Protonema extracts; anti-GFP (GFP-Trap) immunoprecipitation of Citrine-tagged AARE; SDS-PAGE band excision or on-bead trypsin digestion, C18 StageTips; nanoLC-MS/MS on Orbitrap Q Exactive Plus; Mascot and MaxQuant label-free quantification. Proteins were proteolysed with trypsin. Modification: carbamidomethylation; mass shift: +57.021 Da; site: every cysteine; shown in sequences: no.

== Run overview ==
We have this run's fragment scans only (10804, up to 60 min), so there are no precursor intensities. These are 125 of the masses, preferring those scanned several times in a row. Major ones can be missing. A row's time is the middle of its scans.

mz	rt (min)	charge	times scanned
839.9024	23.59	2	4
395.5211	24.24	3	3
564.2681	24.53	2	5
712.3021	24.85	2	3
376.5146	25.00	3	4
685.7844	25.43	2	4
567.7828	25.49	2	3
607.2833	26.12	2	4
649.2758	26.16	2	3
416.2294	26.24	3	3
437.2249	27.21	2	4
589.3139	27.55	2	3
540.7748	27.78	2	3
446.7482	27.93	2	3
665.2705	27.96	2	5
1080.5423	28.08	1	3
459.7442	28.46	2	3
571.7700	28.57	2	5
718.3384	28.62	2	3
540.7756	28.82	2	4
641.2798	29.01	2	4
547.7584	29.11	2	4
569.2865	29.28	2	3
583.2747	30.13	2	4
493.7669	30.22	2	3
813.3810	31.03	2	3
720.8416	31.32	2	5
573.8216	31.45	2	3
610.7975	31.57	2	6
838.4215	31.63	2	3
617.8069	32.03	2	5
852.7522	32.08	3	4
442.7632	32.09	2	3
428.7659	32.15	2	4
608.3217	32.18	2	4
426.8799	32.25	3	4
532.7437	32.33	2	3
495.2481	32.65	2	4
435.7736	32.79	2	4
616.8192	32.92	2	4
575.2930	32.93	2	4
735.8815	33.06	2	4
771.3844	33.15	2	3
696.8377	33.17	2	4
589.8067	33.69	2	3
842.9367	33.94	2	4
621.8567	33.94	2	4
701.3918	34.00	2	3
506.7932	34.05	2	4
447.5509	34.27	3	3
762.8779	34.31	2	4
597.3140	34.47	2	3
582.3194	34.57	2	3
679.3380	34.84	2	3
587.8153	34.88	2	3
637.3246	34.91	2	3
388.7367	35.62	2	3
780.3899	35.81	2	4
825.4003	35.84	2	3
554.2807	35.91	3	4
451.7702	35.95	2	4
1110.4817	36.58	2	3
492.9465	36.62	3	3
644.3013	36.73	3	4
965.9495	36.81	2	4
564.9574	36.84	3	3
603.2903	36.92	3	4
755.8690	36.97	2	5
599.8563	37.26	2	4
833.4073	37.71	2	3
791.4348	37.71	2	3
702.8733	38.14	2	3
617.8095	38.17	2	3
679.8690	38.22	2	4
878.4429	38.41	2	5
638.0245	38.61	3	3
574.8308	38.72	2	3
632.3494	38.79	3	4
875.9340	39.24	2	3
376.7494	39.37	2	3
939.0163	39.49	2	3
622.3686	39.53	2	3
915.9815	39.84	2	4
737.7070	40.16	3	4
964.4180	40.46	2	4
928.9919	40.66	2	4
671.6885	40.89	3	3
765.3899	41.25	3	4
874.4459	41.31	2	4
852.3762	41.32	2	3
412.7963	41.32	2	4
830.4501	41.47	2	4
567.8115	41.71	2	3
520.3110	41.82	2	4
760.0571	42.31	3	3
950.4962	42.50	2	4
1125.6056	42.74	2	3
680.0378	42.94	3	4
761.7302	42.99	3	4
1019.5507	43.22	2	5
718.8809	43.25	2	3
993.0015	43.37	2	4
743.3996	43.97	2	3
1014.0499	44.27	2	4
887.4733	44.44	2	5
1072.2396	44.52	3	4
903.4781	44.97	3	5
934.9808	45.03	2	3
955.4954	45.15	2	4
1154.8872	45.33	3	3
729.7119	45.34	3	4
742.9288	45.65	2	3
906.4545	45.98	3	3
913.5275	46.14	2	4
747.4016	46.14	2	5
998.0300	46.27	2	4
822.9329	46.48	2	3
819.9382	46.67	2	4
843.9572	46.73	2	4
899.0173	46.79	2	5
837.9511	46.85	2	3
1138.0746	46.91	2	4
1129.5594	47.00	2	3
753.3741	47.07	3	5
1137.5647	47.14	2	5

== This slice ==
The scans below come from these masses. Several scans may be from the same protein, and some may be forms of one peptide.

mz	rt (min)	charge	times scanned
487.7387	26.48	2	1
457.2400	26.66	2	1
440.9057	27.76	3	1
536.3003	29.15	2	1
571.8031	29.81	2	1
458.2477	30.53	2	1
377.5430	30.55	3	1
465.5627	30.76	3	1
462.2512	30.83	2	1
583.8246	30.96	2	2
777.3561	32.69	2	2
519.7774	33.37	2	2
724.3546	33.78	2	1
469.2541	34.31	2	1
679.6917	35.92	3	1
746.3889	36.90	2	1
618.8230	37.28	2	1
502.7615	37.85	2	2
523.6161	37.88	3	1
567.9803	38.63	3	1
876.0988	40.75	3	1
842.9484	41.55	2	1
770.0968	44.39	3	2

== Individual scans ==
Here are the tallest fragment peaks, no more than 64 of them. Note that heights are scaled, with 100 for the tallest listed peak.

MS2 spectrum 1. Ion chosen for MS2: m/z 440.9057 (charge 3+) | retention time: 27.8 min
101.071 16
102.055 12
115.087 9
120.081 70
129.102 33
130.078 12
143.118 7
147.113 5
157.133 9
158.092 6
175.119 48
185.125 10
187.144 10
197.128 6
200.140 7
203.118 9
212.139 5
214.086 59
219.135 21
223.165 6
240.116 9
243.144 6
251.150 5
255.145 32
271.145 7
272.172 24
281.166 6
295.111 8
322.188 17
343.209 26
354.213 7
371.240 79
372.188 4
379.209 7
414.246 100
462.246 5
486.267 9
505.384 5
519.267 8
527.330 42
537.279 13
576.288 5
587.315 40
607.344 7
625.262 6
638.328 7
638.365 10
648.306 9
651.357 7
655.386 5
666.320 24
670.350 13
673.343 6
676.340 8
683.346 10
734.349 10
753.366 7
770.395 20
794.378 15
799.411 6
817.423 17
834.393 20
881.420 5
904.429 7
Ions assigned: 175.12 (y(1)+ +R), 272.17 (y(2)+ +P), 343.21 (y(3)+ +A), 414.25 (y(4)+ +A), 527.33 (y(5)+ +L), 655.39 (y(6)+ +Q), 322.19 (b(3)+ +ALH), 537.28 (b(5)+ +SQ), 666.32 (b(6)+ +E), 794.38 (b(7)+ +Q), 158.09 (y(1)-NH3+), 255.15 (y(2)-NH3+), 638.37 (y(6)-NH3+), 519.27 (b(5)-H2O+), 648.31 (b(6)-H2O+), 157.13 (a(2)+), 638.33 (a(6)+), 101.07 (imm Q), 102.06 (imm E)
Top candidate: ALHSQEQLAAPR [0.99]
From: Predicted protein (LOC112280123, A9U5D1, Physcomitrium patens)

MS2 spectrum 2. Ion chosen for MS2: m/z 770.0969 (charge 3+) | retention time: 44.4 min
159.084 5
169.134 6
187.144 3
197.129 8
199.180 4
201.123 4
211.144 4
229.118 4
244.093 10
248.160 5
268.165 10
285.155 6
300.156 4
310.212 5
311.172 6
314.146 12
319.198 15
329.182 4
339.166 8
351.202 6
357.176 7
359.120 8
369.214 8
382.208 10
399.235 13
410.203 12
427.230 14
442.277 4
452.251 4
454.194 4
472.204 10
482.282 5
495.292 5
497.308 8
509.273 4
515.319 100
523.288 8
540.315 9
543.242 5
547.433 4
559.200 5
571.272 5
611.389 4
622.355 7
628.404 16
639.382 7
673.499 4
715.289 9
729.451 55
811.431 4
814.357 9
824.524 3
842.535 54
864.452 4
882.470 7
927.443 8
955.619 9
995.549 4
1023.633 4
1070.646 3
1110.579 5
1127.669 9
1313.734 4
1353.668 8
Ions assigned: 248.16 (y(2)+ +TK), 319.20 (y(3)+ +A), 515.32 (y(5)+ +PV), 628.40 (y(6)+ +I), 729.45 (y(7)+ +T), 842.54 (y(8)+ +I), 955.62 (y(9)+ +I), 1070.65 (y(10)+ +D), 1127.67 (y(11)+ +G), 1313.73 (y(13)+ +DA), 314.15 (b(4)+), 427.23 (b(5)+ +I), 540.32 (b(6)+ +I), 639.38 (b(7)+ +V), 811.43 (b(9)+ +GD), 882.47 (b(10)+ +A), 995.55 (b(11)+ +L), 1110.58 (b(12)+ +D), 1353.67 (b(15)+ +AGD), 201.12 (y(4)-NH3++), 497.31 (y(5)-H2O+), 824.52 (y(8)-H2O+), 410.20 (b(5)-NH3+), 523.29 (b(6)-NH3+), 622.36 (b(7)-NH3+), 864.45 (b(10)-H2O+), 399.24 (a(5)+), 611.39 (a(7)+), 169.13 (int(PV-CO)), 197.13 (int(PV)), 211.14 (int(IP)), 229.12 (int(LD)), 244.09 (int(GDA)), 268.17 (int(PVA)), 285.16 (int(NGI)), 300.16 (int(DAL)), 310.21 (int(IPV)), 357.18 (int(GDAL)), 359.12 (int(DAGD)), 369.21 (int(PVAT))
Top candidate: AANGIIVGDALDAGDIITIPVATK [0.99]
From: LysM domain-containing protein (PHYPA_026757, A0A2K1IME1, Physcomitrium patens)

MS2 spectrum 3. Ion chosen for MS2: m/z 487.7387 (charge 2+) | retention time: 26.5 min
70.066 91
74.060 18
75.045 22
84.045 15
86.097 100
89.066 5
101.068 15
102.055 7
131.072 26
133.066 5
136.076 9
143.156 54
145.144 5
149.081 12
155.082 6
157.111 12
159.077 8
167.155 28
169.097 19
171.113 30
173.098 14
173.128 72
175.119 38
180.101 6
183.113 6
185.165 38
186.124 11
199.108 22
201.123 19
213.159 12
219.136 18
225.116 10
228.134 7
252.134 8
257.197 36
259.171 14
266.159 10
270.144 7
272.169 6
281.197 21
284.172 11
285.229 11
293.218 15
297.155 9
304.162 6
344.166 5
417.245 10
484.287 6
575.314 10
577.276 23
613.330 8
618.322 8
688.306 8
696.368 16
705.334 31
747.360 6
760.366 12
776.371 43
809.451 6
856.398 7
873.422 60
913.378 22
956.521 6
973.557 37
Ions assigned: 175.12 (y(1)+ +R), 304.16 (y(2)+ +E), 417.25 (y(3)+ +L), 577.28 (y(4)+ +C), 705.33 (y(5)+ +Q), 776.37 (y(6)+ +A), 873.42 (y(7)+ +P), 199.11 (b(2)+ +TP), 270.14 (b(3)+ +A), 688.31 (y(5)-NH3+), 344.17 (y(5)-H2O++), 856.40 (y(7)-NH3+), 252.13 (b(3)-H2O+), 74.06 (a(1)+), 171.11 (a(2)+), 169.10 (int(PA)), 297.16 (int(PAQ)), 70.07 (imm P), 84.05 (imm E-H2O), 86.10 (imm L/I), 102.06 (imm E)
Top candidate: TPAQCLER [0.99]
From: Predicted protein (LOC112280123, A9U5D1, Physcomitrium patens)

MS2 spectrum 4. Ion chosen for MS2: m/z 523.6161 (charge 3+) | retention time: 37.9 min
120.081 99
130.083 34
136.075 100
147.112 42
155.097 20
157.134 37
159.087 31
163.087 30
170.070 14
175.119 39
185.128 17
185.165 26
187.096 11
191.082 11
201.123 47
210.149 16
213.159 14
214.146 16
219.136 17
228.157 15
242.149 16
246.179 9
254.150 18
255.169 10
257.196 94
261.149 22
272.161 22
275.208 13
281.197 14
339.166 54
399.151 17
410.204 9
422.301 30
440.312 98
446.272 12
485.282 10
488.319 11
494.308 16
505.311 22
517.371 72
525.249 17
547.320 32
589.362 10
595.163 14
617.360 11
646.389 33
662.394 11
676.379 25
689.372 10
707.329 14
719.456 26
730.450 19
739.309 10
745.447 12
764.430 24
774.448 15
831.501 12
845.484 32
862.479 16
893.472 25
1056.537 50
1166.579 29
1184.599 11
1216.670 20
Ions assigned: 147.11 (y(1)+ +K), 275.21 (y(2)+ +K), 488.32 (y(4)+ +NV), 617.36 (y(5)+ +E), 764.43 (y(6)+ +F), 893.47 (y(7)+ +E), 1056.54 (y(8)+ +Y), 1184.60 (y(9)+ +Q), 201.12 (b(2)+ +LS), 272.16 (b(3)+ +A), 257.20 (y(2)-H2O+), 1166.58 (y(9)-H2O+), 254.15 (b(3)-H2O+), 120.08 (imm F), 136.08 (imm Y)
Top candidate: LSALQYEFENVKK [0.99]
From: Predicted protein (LOC112280123, A9U5D1, Physcomitrium patens)

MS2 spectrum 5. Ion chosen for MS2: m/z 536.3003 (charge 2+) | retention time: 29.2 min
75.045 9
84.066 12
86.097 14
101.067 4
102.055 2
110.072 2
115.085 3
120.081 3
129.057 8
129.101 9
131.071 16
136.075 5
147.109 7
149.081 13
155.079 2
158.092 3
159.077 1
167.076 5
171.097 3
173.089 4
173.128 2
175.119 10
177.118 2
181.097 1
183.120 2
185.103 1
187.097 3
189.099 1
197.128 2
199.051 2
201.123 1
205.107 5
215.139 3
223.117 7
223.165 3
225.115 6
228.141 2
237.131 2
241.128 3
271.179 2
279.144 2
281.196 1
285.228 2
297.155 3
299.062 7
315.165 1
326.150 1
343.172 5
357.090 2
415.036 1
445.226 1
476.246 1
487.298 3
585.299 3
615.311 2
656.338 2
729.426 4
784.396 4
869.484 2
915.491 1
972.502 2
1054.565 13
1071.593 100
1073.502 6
Ions assigned: 175.12 (y(1)+ +R), 487.30 (y(4)+ +AQL), 729.43 (y(6)+ +IE), 915.49 (y(8)+ +AD), 343.17 (b(3)+ +RAD), 585.30 (b(5)+ +IE), 656.34 (b(6)+ +A), 784.40 (b(7)+ +Q), 158.09 (y(1)-NH3+), 271.18 (y(2)-NH3+), 326.15 (b(3)-NH3+), 1071.59 (p+), 86.10 (imm L/I), 102.06 (imm E)
Top candidate: RADIEAQLR [0.99]
From: Predicted protein (LOC112280123, A9U5D1, Physcomitrium patens)

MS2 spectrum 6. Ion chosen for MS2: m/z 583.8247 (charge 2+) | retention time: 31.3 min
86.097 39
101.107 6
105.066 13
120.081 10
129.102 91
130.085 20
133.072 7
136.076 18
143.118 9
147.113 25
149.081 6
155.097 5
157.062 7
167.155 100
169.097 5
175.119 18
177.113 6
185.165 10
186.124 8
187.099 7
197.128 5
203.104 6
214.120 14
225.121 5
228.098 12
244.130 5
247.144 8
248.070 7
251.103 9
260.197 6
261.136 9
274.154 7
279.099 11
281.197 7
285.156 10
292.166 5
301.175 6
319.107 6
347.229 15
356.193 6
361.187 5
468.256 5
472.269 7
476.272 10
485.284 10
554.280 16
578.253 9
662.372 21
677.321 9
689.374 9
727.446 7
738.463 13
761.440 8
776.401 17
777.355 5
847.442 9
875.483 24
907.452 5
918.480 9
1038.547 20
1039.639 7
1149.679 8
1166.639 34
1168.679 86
Ions assigned: 147.11 (y(1)+ +K), 260.20 (y(2)+ +L), 347.23 (y(3)+ +S), 476.27 (y(4)+ +E), 662.37 (y(6)+ +SV), 761.44 (y(7)+ +V), 875.48 (y(8)+ +N), 1038.55 (y(9)+ +Y), 292.17 (b(2)+ +KY), 907.45 (b(8)+), 129.10 (y(1)-H2O+), 130.09 (y(1)-NH3+), 274.15 (b(2)-H2O+), 101.11 (a(1)+), 1166.64 (p+), 86.10 (imm L/I), 136.08 (imm Y)
Top candidate: KYNVSVESLK [0.99]
From: LysM domain-containing protein (PHYPA_026757, A0A2K1IME1, Physcomitrium patens)

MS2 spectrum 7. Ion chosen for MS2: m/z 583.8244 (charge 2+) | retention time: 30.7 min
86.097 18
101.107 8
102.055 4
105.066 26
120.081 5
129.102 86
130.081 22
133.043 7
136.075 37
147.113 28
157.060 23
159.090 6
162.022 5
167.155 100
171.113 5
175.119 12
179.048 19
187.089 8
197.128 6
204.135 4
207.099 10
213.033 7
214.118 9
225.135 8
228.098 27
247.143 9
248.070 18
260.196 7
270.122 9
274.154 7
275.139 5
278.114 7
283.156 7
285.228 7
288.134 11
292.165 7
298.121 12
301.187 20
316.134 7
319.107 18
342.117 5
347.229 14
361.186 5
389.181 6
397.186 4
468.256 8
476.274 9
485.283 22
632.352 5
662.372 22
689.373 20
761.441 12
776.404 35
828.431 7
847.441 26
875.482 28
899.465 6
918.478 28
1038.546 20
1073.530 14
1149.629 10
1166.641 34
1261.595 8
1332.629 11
The same precursor as scan 6. Shared peaks include that scan's y(1)+, y(2)+, y(3)+, y(4)+, y(6)+, y(7)+, y(8)+ and y(9)+.
Ions assigned: 147.11 (y(1)+ +K), 260.20 (y(2)+ +L), 347.23 (y(3)+ +S), 476.27 (y(4)+ +E), 662.37 (y(6)+ +SV), 761.44 (y(7)+ +V), 875.48 (y(8)+ +N), 1038.55 (y(9)+ +Y), 292.17 (b(2)+ +KY), 129.10 (y(1)-H2O+), 274.15 (b(2)-H2O+), 275.14 (b(2)-NH3+), 389.18 (b(3)-NH3+), 101.11 (a(1)+), 1166.64 (p+), 86.10 (imm L/I), 102.06 (imm E), 136.08 (imm Y)
Top candidate: KYNVSVESLK [0.99]
From: LysM domain-containing protein (PHYPA_026757, A0A2K1IME1, Physcomitrium patens)

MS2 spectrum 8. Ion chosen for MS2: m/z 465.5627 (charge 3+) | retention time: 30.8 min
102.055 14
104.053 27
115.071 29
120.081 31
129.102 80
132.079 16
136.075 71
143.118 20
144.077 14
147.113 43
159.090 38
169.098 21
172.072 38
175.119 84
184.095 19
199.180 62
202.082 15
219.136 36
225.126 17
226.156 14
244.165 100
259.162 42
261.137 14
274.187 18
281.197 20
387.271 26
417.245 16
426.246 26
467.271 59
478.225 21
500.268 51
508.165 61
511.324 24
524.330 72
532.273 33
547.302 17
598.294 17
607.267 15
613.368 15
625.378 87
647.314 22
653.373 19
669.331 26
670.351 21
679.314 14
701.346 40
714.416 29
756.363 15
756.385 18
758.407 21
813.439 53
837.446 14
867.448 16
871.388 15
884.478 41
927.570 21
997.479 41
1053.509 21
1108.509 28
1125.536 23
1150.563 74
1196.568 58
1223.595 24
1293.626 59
Against scan 3, this peptide measures about 420.20 Da heavier. Moved by the same mass: that scan's y(3)+ to 837.45 (y(6)+ here), y(4)+ to 997.48 (y(7)+ here), y(5)+ to 1125.54 (y(8)+ here), y(6)+ to 1196.57 (y(9)+ here), y(7)+ to 1293.63 (y(10)+ here).
Ions assigned: 147.11 (y(1)+ +K), 837.45 (y(6)+), 997.48 (y(7)+ +C), 1125.54 (y(8)+ +Q), 1196.57 (y(9)+ +A), 1293.63 (y(10)+ +P), 647.31 (y(10)++), 129.10 (y(1)-H2O+), 1108.51 (y(8)-NH3+), 102.06 (imm E), 136.08 (imm Y)
Top candidate: TPAQCLERYEK [0.99]
From: Predicted protein (LOC112280123, A9U5D1, Physcomitrium patens)

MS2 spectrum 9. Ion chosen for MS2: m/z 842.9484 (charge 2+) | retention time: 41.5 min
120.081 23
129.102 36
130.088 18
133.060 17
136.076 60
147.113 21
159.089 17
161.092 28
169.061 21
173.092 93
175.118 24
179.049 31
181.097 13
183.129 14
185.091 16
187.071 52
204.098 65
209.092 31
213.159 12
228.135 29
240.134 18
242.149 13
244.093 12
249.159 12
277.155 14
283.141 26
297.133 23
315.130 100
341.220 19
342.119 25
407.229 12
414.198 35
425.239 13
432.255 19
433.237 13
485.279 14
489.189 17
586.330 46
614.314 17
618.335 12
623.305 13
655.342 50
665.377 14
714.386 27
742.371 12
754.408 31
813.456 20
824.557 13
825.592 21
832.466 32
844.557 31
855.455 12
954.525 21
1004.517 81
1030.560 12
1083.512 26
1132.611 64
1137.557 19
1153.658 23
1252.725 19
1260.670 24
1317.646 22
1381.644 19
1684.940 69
Ions assigned: 175.12 (y(1)+ +R), 432.26 (y(4)+ +GLS), 618.34 (y(5)+ +W), 832.47 (y(7)+ +TL), 1004.52 (y(9)+ +GD), 1132.61 (y(10)+ +K), 1260.67 (y(11)+ +Q), 425.24 (b(4)+), 714.39 (y(6)-NH3+), 407.23 (b(4)-H2O+), 159.09 (imm W)
Top candidate: [Gln->pyro-Glu]-QVTIQKGDTLWGLSR [0.90]
From: LysM domain-containing protein (PHYPA_026757, A0A2K1IME1, Physcomitrium patens)

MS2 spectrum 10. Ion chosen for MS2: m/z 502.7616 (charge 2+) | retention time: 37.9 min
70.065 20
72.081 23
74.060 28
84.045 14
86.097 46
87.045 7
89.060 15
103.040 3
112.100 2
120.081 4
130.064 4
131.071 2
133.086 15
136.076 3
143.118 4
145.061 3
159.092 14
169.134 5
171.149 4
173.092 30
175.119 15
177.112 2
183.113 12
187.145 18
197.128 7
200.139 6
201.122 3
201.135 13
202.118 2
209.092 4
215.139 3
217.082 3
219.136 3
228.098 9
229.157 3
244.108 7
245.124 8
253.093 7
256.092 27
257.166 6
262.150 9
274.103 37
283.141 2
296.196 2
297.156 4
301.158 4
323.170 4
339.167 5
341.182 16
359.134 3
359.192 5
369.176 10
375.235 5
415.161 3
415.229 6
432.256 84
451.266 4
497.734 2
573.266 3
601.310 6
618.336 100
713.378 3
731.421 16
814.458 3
Compared with scan 9, the neutral mass is about 680.37 Da lighter. Shared peaks include scan 9's y(1)+, y(4)+ and y(5)+.
Ions assigned: 175.12 (y(1)+ +R), 262.15 (y(2)+ +S), 375.24 (y(3)+ +L), 432.26 (y(4)+ +G), 618.34 (y(5)+ +W), 731.42 (y(6)+ +L), 274.10 (b(3)+ +GDT), 573.27 (b(5)+ +LW), 245.12 (y(2)-NH3+), 415.23 (y(4)-NH3+), 601.31 (y(5)-NH3+), 301.16 (y(5)-NH3++), 814.46 (y(7)-H2O+), 256.09 (b(3)-H2O+), 369.18 (b(4)-H2O+), 145.06 (a(2)+), 183.11 (int(LS-H2O)), 187.15 (int(TL-CO)), 197.13 (int(TL-H2O)), 201.12 (int(LS)), 215.14 (int(TL)), 217.08 (int(DT)), 244.11 (int(WG)), 74.06 (imm T), 86.10 (imm L/I), 159.09 (imm W)
Top candidate: GDTLWGLSR [0.99]
From: LysM domain-containing protein (PHYPA_026757, A0A2K1IME1, Physcomitrium patens)

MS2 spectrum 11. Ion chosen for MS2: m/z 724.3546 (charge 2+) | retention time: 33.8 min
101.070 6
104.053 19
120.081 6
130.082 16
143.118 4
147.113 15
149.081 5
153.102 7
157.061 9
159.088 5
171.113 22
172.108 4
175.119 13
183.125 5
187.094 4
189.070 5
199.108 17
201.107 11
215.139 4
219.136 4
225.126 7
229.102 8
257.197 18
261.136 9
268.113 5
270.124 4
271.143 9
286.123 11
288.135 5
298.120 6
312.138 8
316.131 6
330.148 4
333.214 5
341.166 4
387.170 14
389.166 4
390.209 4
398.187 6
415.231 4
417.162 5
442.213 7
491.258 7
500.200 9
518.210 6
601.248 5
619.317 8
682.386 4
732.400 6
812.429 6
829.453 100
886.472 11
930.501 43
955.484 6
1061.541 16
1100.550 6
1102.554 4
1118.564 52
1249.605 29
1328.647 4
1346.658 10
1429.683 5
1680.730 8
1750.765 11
Ions assigned: 175.12 (y(1)+ +R), 390.21 (y(3)+ +SQ), 491.26 (y(4)+ +T), 619.32 (y(5)+ +Q), 732.40 (y(6)+ +L), 829.45 (y(7)+ +P), 415.23 (y(7)++), 930.50 (y(8)+ +T), 1061.54 (y(9)+ +M), 1118.56 (y(10)+ +G), 1249.61 (y(11)+ +M), 1346.66 (y(12)+ +P), 199.11 (b(2)+ +TP), 330.15 (b(3)+ +M), 387.17 (b(4)+ +G), 518.21 (b(5)+ +M), 812.43 (y(7)-NH3+), 1100.55 (y(10)-H2O+), 1328.65 (y(12)-H2O+), 312.14 (b(3)-H2O+), 500.20 (b(5)-H2O+), 601.25 (b(6)-H2O+), 171.11 (a(2)+), 189.07 (int(MG)), 201.11 (int(PM-CO)), 229.10 (int(PM)), 286.12 (int(PMG)), 417.16 (int(PMGM)), 101.07 (imm Q), 104.05 (imm M)
Top candidate: TPMGMTPLQTSQR [0.99]
From: Predicted protein (LOC112280123, A9U5D1, Physcomitrium patens)

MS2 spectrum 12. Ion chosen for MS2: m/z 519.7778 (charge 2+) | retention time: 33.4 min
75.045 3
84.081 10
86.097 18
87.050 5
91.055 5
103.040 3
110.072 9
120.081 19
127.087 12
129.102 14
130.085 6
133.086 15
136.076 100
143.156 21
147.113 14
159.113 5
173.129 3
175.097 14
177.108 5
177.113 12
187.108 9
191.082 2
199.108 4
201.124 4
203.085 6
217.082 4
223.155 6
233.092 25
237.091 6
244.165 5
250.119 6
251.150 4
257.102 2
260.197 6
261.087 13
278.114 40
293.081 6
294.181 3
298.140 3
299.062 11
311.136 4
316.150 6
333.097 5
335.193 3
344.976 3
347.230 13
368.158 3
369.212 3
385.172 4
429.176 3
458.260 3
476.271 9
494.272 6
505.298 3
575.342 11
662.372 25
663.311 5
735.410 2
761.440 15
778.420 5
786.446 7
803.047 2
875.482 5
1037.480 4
Compared with scan 7, the neutral mass is about 128.09 Da lighter. Shared peaks include scan 7's y(1)+, y(2)+, y(3)+, y(4)+, y(6)+, y(7)+ and y(8)+.
Ions assigned: 147.11 (y(1)+ +K), 260.20 (y(2)+ +L), 347.23 (y(3)+ +S), 476.27 (y(4)+ +E), 575.34 (y(5)+ +V), 662.37 (y(6)+ +S), 761.44 (y(7)+ +V), 875.48 (y(8)+ +N), 278.11 (b(2)+ +YN), 129.10 (y(1)-H2O+), 130.09 (y(1)-NH3+), 458.26 (y(4)-H2O+), 261.09 (b(2)-NH3+), 250.12 (a(2)+), 159.11 (int(VS-CO)), 173.13 (int(SL-CO)), 187.11 (int(VS)), 201.12 (int(SL)), 217.08 (int(ES)), 298.14 (int(SVE-H2O)), 316.15 (int(SVE)), 84.08 (imm K-NH3), 86.10 (imm L/I), 136.08 (imm Y)
Top candidate: YNVSVESLK [0.99]
From: LysM domain-containing protein (PHYPA_026757, A0A2K1IME1, Physcomitrium patens)

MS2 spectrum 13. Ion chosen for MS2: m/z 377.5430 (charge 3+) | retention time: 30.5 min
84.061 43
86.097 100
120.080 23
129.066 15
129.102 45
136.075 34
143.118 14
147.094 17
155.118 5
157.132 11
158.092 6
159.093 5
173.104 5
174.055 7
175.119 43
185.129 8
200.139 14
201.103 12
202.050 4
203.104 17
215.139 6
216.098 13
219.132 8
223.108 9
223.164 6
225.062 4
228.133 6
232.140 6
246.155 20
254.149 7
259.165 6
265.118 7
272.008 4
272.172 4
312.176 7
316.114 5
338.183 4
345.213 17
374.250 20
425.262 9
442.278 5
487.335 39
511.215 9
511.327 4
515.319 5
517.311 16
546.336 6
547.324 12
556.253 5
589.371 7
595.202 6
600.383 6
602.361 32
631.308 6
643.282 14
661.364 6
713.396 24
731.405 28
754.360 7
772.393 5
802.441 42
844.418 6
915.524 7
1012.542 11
Ions assigned: 175.12 (y(1)+ +R), 246.16 (y(2)+ +A), 374.25 (y(3)+ +K), 487.34 (y(4)+ +L), 602.36 (y(5)+ +D), 731.41 (y(6)+ +E), 802.44 (y(7)+ +A), 915.52 (y(8)+ +L), 216.10 (b(2)+ +TN), 158.09 (y(1)-NH3+), 713.40 (y(6)-H2O+), 1012.54 (y(9)-NH3+), 157.13 (int(LA-CO)), 185.13 (int(LA)), 200.14 (int(KA)), 228.13 (int(NL)), 316.11 (int(AED)), 86.10 (imm L/I)
Top candidate: TNLAEDLKAR [0.99]
From: NAD-dependent epimerase/dehydratase domain-containing protein (LOC112280526, A0A7I4DCI4, Physcomitrium patens)

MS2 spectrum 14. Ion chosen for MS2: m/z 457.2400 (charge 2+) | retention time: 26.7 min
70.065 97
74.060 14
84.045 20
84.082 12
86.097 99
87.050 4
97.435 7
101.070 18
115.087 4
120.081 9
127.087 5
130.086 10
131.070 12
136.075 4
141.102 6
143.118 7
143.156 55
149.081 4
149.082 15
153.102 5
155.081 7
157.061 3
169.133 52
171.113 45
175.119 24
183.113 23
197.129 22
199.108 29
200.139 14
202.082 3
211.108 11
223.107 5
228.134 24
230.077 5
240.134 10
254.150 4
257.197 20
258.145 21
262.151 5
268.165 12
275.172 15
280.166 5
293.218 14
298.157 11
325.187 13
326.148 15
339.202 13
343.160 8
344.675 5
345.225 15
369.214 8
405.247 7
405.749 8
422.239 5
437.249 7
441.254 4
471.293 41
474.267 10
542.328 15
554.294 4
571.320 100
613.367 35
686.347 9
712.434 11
Ions assigned: 175.12 (y(1)+ +R), 345.23 (y(3)+ +AV), 474.27 (y(4)+ +E), 571.32 (y(5)+ +P), 686.35 (y(6)+ +D), 228.13 (b(2)+ +LN), 343.16 (b(3)+ +D), 554.29 (y(5)-NH3+), 211.11 (b(2)-NH3+), 200.14 (a(2)+), 70.07 (imm P), 84.05 (imm E-H2O), 86.10 (imm L/I)
Top candidate: LNDPEAVR [0.95]
From: Predicted protein (LOC112280123, A9U5D1, Physcomitrium patens)
Looks chimeric with: TPVAAPVQK/2 at m/z 455.77, with 199.11 (b(2)+), 275.17 (y(2)+), 369.21 (b(4)+), 471.29 (y(4)+), 542.33 (y(5)+), 613.37 (y(6)+), 712.43 (y(7)+)

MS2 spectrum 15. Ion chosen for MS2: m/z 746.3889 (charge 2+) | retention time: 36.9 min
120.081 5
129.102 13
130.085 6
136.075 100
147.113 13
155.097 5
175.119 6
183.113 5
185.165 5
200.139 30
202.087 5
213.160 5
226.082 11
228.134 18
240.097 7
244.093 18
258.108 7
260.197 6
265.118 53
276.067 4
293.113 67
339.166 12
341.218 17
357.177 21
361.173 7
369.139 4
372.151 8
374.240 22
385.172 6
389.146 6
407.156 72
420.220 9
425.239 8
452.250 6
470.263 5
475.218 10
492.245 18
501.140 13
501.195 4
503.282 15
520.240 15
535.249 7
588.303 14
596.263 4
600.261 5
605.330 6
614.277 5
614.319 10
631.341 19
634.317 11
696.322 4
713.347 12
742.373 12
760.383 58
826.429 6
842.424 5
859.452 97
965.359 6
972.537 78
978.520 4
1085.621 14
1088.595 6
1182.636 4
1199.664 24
Ions assigned: 147.11 (y(1)+ +K), 260.20 (y(2)+ +I), 374.24 (y(3)+ +N), 503.28 (y(4)+ +E), 631.34 (y(5)+ +Q), 760.38 (y(6)+ +E), 859.45 (y(7)+ +V), 972.54 (y(8)+ +L), 1085.62 (y(9)+ +L), 1199.66 (y(10)+ +N), 293.11 (b(2)+ +YE), 407.16 (b(3)+ +N), 520.24 (b(4)+ +L), 129.10 (y(1)-H2O+), 130.09 (y(1)-NH3+), 614.32 (y(5)-NH3+), 742.37 (y(6)-H2O+), 842.42 (y(7)-NH3+), 1182.64 (y(10)-NH3+), 389.15 (b(3)-H2O+), 265.12 (a(2)+), 492.25 (a(4)+), 185.17 (int(LV-CO)), 200.14 (int(NL-CO)), 213.16 (int(LV)), 226.08 (int(EN-H2O)), 228.13 (int(NL)), 240.10 (int(EQ-H2O)), 244.09 (int(EN)), 258.11 (int(EQ)), 339.17 (int(ENL-H2O)), 341.22 (int(NLL)), 357.18 (int(ENL)), 372.15 (int(QEN)), 470.26 (int(ENLL)), 501.20 (int(EQEN)), 136.08 (imm Y)
Top candidate: YENLLVEQENIK [0.99]
From: Predicted protein (LOC112280123, A9U5D1, Physcomitrium patens)

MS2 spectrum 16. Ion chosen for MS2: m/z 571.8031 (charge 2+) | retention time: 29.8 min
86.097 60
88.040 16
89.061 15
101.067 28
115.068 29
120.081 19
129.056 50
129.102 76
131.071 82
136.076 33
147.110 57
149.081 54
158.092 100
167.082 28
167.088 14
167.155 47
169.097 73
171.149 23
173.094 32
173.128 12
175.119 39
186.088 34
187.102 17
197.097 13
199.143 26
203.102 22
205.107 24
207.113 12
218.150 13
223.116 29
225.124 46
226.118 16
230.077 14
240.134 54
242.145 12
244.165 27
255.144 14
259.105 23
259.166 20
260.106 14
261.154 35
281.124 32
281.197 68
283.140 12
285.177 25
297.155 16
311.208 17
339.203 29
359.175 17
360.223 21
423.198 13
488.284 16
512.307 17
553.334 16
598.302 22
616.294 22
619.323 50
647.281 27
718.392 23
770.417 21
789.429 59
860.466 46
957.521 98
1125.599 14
Ions assigned: 261.15 (y(2)+ +NK), 360.22 (y(3)+ +V), 488.28 (y(4)+ +Q), 619.32 (y(5)+ +M), 718.39 (y(6)+ +V), 789.43 (y(7)+ +A), 860.47 (y(8)+ +A), 957.52 (y(9)+ +P), 186.09 (b(2)+ +NA), 283.14 (b(3)+ +P), 129.10 (y(1)-H2O+), 158.09 (a(2)+), 255.14 (a(3)+), 240.13 (int(APA)), 339.20 (int(PAAV)), 359.18 (int(VMQ)), 598.30 (int(PAAVMQ))
Top candidate: NAPAAVMQVNK [0.99]
From: Predicted protein (LOC112280123, A9U5D1, Physcomitrium patens)

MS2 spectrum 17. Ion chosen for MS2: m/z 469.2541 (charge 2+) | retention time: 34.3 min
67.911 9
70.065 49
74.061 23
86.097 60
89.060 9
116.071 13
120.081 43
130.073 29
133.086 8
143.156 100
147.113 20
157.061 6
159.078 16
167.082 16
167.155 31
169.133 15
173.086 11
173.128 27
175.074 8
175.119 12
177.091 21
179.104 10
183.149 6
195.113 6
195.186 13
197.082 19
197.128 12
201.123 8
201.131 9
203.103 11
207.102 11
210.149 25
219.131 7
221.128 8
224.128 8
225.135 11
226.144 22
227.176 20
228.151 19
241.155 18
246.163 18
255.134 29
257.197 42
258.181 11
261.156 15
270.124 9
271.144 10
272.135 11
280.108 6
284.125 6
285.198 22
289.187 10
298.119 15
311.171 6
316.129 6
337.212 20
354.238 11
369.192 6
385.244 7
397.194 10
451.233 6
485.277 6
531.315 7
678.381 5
Ions assigned: 147.11 (y(1)+ +K), 531.32 (y(5)+), 678.38 (y(6)+ +F), 159.08 (b(2)+ +GT), 74.06 (imm T), 86.10 (imm L/I), 120.08 (imm F)
Top candidate: GTTFDGLVK [0.90]
From: NAD-dependent epimerase/dehydratase domain-containing protein (LOC112280526, A0A7I4DCI4, Physcomitrium patens)

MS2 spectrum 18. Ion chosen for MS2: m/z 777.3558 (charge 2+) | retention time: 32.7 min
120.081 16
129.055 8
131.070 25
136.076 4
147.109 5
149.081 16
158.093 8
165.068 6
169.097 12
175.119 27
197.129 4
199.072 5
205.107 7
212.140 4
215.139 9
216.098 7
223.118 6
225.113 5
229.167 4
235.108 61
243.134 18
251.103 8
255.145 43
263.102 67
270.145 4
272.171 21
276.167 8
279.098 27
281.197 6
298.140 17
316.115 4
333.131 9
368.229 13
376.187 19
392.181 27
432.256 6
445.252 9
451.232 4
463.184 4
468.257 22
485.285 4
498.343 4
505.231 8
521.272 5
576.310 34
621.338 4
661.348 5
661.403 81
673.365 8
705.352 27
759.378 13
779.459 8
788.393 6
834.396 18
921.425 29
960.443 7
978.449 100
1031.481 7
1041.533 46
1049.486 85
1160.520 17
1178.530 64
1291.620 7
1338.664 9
Ions assigned: 175.12 (y(1)+ +R), 276.17 (y(2)+ +T), 432.26 (y(4)+ +GV), 576.31 (y(6)+ +GS), 705.35 (y(7)+ +E), 834.40 (y(8)+ +E), 921.43 (y(9)+ +S), 978.45 (y(10)+ +G), 1049.49 (y(11)+ +A), 1178.53 (y(12)+ +E), 1291.62 (y(13)+ +I), 263.10 (b(2)+ +DF), 376.19 (b(3)+ +I), 505.23 (b(4)+ +E), 158.09 (y(1)-NH3+), 960.44 (y(10)-H2O+), 1031.48 (y(11)-H2O+), 1160.52 (y(12)-H2O+), 235.11 (a(2)+), 215.14 (int(IE-CO)), 216.10 (int(AGS)), 243.13 (int(IE)), 316.12 (int(EEG)), 120.08 (imm F)
Top candidate: DFIEAGSEEGSGVTR [0.99]
From: Predicted protein (LOC112280123, A9U5D1, Physcomitrium patens)

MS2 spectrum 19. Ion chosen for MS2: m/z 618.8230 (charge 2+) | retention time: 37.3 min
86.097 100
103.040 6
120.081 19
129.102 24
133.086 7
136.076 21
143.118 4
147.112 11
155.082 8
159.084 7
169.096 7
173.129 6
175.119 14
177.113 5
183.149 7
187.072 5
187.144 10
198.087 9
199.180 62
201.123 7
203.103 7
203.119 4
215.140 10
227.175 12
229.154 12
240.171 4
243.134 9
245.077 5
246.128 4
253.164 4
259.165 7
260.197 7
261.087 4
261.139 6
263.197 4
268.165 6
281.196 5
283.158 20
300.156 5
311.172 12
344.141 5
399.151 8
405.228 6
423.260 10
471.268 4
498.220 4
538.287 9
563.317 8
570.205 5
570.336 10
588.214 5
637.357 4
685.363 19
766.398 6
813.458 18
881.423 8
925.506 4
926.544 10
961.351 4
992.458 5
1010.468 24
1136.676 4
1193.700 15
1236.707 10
Ions assigned: 147.11 (y(1)+ +K), 260.20 (y(2)+ +L), 423.26 (y(3)+ +Y), 538.29 (y(4)+ +D), 637.36 (y(5)+ +V), 766.40 (y(6)+ +E), 881.42 (y(7)+ +D), 1010.47 (y(8)+ +E), 227.18 (b(2)+ +LI), 129.10 (y(1)-H2O+), 992.46 (y(8)-H2O+), 199.18 (a(2)+), 215.14 (int(IE-CO)), 243.13 (int(IE)), 245.08 (int(ED)), 86.10 (imm L/I), 136.08 (imm Y)
Top candidate: LIEDEVDYLK [0.99]
From: Predicted protein (LOC112280123, A9U5D1, Physcomitrium patens)

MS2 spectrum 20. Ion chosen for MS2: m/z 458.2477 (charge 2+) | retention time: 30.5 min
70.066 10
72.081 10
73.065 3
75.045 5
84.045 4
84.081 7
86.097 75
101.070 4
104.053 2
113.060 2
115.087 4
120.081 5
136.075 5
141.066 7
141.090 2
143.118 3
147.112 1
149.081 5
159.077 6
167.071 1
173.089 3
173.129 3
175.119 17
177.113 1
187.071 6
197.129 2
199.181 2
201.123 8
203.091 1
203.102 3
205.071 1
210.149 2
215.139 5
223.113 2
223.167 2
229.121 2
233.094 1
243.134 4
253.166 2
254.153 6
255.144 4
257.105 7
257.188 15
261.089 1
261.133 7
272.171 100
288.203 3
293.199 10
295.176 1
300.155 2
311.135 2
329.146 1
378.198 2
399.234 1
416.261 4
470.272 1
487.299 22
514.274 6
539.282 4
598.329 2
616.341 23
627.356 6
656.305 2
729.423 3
Compared with scan 5, the neutral mass is about 156.11 Da lighter. The peaks in common include that scan's y(1)+, y(4)+ and y(6)+. Moved by the same mass: that scan's b(3)+ to 187.07 (b(2)+ here).
Ions assigned: 175.12 (y(1)+ +R), 288.20 (y(2)+ +L), 416.26 (y(3)+ +Q), 487.30 (y(4)+ +A), 616.34 (y(5)+ +E), 729.42 (y(6)+ +I), 187.07 (b(2)+ +AD), 300.16 (b(3)+ +I), 399.23 (y(3)-NH3+), 470.27 (y(4)-NH3+), 598.33 (y(5)-H2O+), 159.08 (a(2)+), 311.14 (int(EAQ-H2O)), 329.15 (int(EAQ)), 84.05 (imm E-H2O), 86.10 (imm L/I), 101.07 (imm Q)
Top candidate: ADIEAQLR [0.99]
From: Predicted protein (LOC112280123, A9U5D1, Physcomitrium patens)

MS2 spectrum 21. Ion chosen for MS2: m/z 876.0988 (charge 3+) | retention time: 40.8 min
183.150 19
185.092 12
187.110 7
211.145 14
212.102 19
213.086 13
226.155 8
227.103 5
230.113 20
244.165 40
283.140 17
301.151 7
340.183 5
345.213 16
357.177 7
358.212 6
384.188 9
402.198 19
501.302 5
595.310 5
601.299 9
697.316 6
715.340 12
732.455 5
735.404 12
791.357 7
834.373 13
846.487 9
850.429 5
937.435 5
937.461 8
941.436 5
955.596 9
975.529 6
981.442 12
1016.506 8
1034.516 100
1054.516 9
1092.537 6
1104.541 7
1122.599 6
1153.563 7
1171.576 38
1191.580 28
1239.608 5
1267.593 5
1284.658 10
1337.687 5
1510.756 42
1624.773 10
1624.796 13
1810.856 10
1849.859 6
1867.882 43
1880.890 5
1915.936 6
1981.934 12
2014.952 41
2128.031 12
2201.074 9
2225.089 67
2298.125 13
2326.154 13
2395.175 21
Ions assigned: 244.17 (y(2)+ +PK), 345.21 (y(3)+ +T), 501.30 (y(5)+ +GV), 735.40 (y(7)+ +FS), 850.43 (y(8)+ +D), 937.46 (y(9)+ +S), 1034.52 (y(10)+ +P), 1171.58 (y(11)+ +H), 1284.66 (y(12)+ +L), 1510.76 (y(14)+ +PE), 1624.80 (y(15)+ +N), 1810.86 (y(17)+ +GE), 1867.88 (y(18)+ +G), 2014.95 (y(19)+ +F), 2128.03 (y(20)+ +L), 2225.09 (y(21)+ +P), 2326.15 (y(22)+ +T), 301.15 (b(3)+ +ATQ), 402.20 (b(4)+ +T), 226.16 (y(2)-H2O+), 1016.51 (y(10)-H2O+), 1153.56 (y(11)-H2O+), 1849.86 (y(18)-H2O+), 1104.54 (y(21)-NH3++), 283.14 (b(3)-H2O+), 384.19 (b(4)-H2O+), 595.31 (b(6)-NH3+), 937.44 (b(18)-H2O++), 183.15 (int(PL-CO)), 185.09 (int(PS)), 211.15 (int(PL)), 212.10 (int(NP)), 227.10 (int(PE)), 230.11 (int(TQ)), 358.21 (int(PLF)), 601.30 (int(PLFGGE))
Top candidate: ATQTPLFGGENPELHPSDFSGVTPK [0.99]
From: Predicted protein (LOC112280123, A9U5D1, Physcomitrium patens)

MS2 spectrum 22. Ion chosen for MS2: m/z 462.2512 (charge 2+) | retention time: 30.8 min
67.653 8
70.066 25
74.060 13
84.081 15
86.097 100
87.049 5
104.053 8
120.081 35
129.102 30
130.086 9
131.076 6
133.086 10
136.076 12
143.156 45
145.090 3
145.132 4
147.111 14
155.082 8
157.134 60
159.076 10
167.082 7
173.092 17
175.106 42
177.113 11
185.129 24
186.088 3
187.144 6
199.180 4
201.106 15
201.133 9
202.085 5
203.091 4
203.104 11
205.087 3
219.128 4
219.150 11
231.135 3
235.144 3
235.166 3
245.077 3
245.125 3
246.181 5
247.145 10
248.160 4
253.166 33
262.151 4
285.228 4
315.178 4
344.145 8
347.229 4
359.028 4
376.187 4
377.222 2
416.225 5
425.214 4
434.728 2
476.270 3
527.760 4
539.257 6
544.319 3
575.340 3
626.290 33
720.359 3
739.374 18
Ions assigned: 262.15 (y(2)+ +SR), 425.21 (y(3)+ +Y), 539.26 (y(4)+ +N), 626.29 (y(5)+ +S), 739.37 (y(6)+ +L), 185.13 (b(2)+ +AL), 245.13 (y(2)-NH3+), 157.13 (a(2)+), 86.10 (imm L/I), 136.08 (imm Y)
Top candidate: ALLSNYSR [0.99]
From: Predicted protein (LOC112280123, A9U5D1, Physcomitrium patens)

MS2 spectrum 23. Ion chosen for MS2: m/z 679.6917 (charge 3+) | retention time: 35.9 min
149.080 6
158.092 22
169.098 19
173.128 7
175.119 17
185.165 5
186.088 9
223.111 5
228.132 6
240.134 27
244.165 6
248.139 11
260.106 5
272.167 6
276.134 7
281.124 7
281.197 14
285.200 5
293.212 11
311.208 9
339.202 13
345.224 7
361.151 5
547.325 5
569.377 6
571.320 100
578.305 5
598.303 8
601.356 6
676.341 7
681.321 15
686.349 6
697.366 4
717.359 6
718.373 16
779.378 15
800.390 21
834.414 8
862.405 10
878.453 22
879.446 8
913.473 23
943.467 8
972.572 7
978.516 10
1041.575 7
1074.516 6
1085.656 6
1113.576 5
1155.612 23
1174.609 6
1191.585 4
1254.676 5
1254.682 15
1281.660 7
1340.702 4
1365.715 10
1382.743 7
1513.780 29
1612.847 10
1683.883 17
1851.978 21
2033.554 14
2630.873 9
Compared with scan 16, the neutral mass is about 894.46 Da heavier. Recurring here: scan 16's b(2)+. Shifted by that mass: that scan's y(2)+ to 1155.61 (y(10)+ here), y(3)+ to 1254.68 (y(11)+ here), y(4)+ to 1382.74 (y(12)+ here), y(5)+ to 1513.78 (y(13)+ here), y(6)+ to 1612.85 (y(14)+ here).
Ions assigned: 175.12 (y(1)+ +R), 345.22 (y(3)+ +AV), 571.32 (y(5)+ +PE), 686.35 (y(6)+ +D), 800.39 (y(7)+ +N), 913.47 (y(8)+ +L), 1041.58 (y(9)+ +K), 1155.61 (y(10)+ +N), 578.31 (y(10)++), 1254.68 (y(11)+ +V), 1382.74 (y(12)+ +Q), 1513.78 (y(13)+ +M), 1612.85 (y(14)+ +V), 1683.88 (y(15)+ +A), 1851.98 (y(17)+ +PA), 186.09 (b(2)+ +NA), 1365.72 (y(12)-NH3+), 158.09 (a(2)+), 169.10 (int(AP)), 228.13 (int(QV)), 240.13 (int(APA)), 260.11 (int(MQ)), 339.20 (int(PAAV)), 598.30 (int(PAAVMQ))
Top candidate: NAPAAVMQVNKLNDPEAVR [0.99]
From: Predicted protein (LOC112280123, A9U5D1, Physcomitrium patens)

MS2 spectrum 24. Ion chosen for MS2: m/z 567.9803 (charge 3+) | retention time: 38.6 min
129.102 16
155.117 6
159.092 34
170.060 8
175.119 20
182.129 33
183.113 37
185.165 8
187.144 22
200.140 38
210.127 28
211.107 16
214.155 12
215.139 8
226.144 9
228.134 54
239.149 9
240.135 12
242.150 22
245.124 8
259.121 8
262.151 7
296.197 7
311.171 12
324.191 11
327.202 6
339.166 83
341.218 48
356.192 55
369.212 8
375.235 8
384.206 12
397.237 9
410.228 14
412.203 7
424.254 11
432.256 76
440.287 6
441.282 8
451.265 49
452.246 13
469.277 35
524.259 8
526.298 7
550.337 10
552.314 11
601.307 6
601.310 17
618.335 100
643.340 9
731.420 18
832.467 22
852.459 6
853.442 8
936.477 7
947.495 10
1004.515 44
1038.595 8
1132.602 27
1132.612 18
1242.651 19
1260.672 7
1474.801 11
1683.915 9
Against scan 9, this peptide measures about 17.04 Da heavier. Shared peaks include that scan's y(1)+, y(4)+, y(5)+, y(7)+, y(9)+, y(10)+ and y(11)+.
Ions assigned: 175.12 (y(1)+ +R), 262.15 (y(2)+ +S), 375.24 (y(3)+ +L), 432.26 (y(4)+ +G), 618.34 (y(5)+ +W), 731.42 (y(6)+ +L), 832.47 (y(7)+ +T), 947.50 (y(8)+ +D), 1004.52 (y(9)+ +G), 1132.61 (y(10)+ +K), 1260.67 (y(11)+ +Q), 1474.80 (y(13)+ +TI), 228.13 (b(2)+ +QV), 245.12 (y(2)-NH3+), 601.31 (y(5)-NH3+), 1242.65 (y(11)-H2O+), 210.13 (b(2)-H2O+), 211.11 (b(2)-NH3+), 311.17 (b(3)-H2O+), 424.25 (b(4)-H2O+), 552.31 (b(5)-H2O+), 852.46 (b(8)-H2O+), 853.44 (b(8)-NH3+), 200.14 (a(2)+), 187.14 (int(TI-CO)), 214.16 (int(IQ-CO)), 215.14 (int(TI)), 242.15 (int(IQ)), 159.09 (imm W)
Top candidate: QVTIQKGDTLWGLSR [0.99]
From: LysM domain-containing protein (PHYPA_026757, A0A2K1IME1, Physcomitrium patens)

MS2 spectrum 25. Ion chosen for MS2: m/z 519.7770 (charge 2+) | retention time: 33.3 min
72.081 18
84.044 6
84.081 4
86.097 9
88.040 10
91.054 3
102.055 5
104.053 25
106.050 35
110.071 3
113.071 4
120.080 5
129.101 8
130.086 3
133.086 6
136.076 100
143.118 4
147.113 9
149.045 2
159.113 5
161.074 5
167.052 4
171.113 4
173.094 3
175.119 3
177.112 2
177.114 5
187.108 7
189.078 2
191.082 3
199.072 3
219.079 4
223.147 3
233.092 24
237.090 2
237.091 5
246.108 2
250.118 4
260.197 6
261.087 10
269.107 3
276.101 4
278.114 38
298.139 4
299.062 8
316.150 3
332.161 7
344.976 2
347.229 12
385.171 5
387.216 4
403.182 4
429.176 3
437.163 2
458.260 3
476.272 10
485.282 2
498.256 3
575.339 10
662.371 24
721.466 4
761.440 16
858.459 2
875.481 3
Same precursor as scan 12 and at about the same time. Shared peaks include scan 12's y(1)+, y(2)+, y(3)+, y(4)+, y(5)+, y(6)+, y(7)+ and y(8)+.
Ions assigned: 147.11 (y(1)+ +K), 260.20 (y(2)+ +L), 347.23 (y(3)+ +S), 476.27 (y(4)+ +E), 575.34 (y(5)+ +V), 662.37 (y(6)+ +S), 761.44 (y(7)+ +V), 875.48 (y(8)+ +N), 278.11 (b(2)+ +YN), 129.10 (y(1)-H2O+), 130.09 (y(1)-NH3+), 458.26 (y(4)-H2O+), 858.46 (y(8)-NH3+), 261.09 (b(2)-NH3+), 250.12 (a(2)+), 159.11 (int(VS-CO)), 187.11 (int(VS)), 298.14 (int(SVE-H2O)), 316.15 (int(SVE)), 403.18 (int(SVES)), 72.08 (imm V), 84.04 (imm E-H2O), 84.08 (imm K-NH3), 86.10 (imm L/I), 102.06 (imm E), 136.08 (imm Y)
Top candidate: YNVSVESLK [0.99]
From: LysM domain-containing protein (PHYPA_026757, A0A2K1IME1, Physcomitrium patens)

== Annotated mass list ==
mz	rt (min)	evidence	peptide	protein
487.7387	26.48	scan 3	TPAQCLER	Predicted protein (A9U5D1)
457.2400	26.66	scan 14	LNDPEAVR	Predicted protein (A9U5D1)
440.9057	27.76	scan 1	ALHSQEQLAAPR	Predicted protein (A9U5D1)
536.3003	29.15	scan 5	RADIEAQLR	Predicted protein (A9U5D1)
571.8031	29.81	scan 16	NAPAAVMQVNK	Predicted protein (A9U5D1)
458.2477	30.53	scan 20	ADIEAQLR	Predicted protein (A9U5D1)
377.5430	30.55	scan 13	TNLAEDLKAR	NAD-dependent epimerase/dehydratase domain-containing protein (A0A7I4DCI4)
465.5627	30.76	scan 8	TPAQCLERYEK	Predicted protein (A9U5D1)
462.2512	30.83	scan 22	ALLSNYSR	Predicted protein (A9U5D1)
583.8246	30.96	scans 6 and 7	KYNVSVESLK	LysM domain-containing protein (A0A2K1IME1)
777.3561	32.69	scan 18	DFIEAGSEEGSGVTR	Predicted protein (A9U5D1)
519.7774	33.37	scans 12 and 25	YNVSVESLK	LysM domain-containing protein (A0A2K1IME1)
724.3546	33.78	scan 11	TPMGMTPLQTSQR	Predicted protein (A9U5D1)
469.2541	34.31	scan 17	GTTFDGLVK	NAD-dependent epimerase/dehydratase domain-containing protein (A0A7I4DCI4)
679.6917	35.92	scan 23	NAPAAVMQVNKLNDPEAVR	Predicted protein (A9U5D1)
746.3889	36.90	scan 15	YENLLVEQENIK	Predicted protein (A9U5D1)
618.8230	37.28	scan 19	LIEDEVDYLK	Predicted protein (A9U5D1)
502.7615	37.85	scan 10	GDTLWGLSR	LysM domain-containing protein (A0A2K1IME1)
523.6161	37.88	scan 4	LSALQYEFENVKK	Predicted protein (A9U5D1)
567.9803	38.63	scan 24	QVTIQKGDTLWGLSR	LysM domain-containing protein (A0A2K1IME1)
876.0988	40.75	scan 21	ATQTPLFGGENPELHPSDFSGVTPK	Predicted protein (A9U5D1)
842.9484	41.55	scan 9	[Gln->pyro-Glu]-QVTIQKGDTLWGLSR	LysM domain-containing protein (A0A2K1IME1)
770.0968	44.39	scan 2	AANGIIVGDALDAGDIITIPVATK	LysM domain-containing protein (A0A2K1IME1)

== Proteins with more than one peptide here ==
- Scans 1, 3, 4, 5, 8, 11, 14, 15, 16, 18, 19, 20, 21, 22 and 23: 15 peptides of Predicted protein (LOC112280123, A9U5D1, Physcomitrium patens). These scans cover residues 91-101, 250-258, 272-290, 318-353, 374-398, 632-641, 686-698, 751-762 and 785-796 of its 807 residues.
- Scans 2, 6, 7, 9, 10, 12, 24 and 25: 5 peptides of LysM domain-containing protein (PHYPA_026757, A0A2K1IME1, Physcomitrium patens). These scans cover residues 256-304 of its 304 residues.
- Scans 13 and 17: 2 peptides of NAD-dependent epimerase/dehydratase domain-containing protein (LOC112280526, A0A7I4DCI4, Physcomitrium patens). These scans cover residues 323-331 and 383-392 of its 425 residues.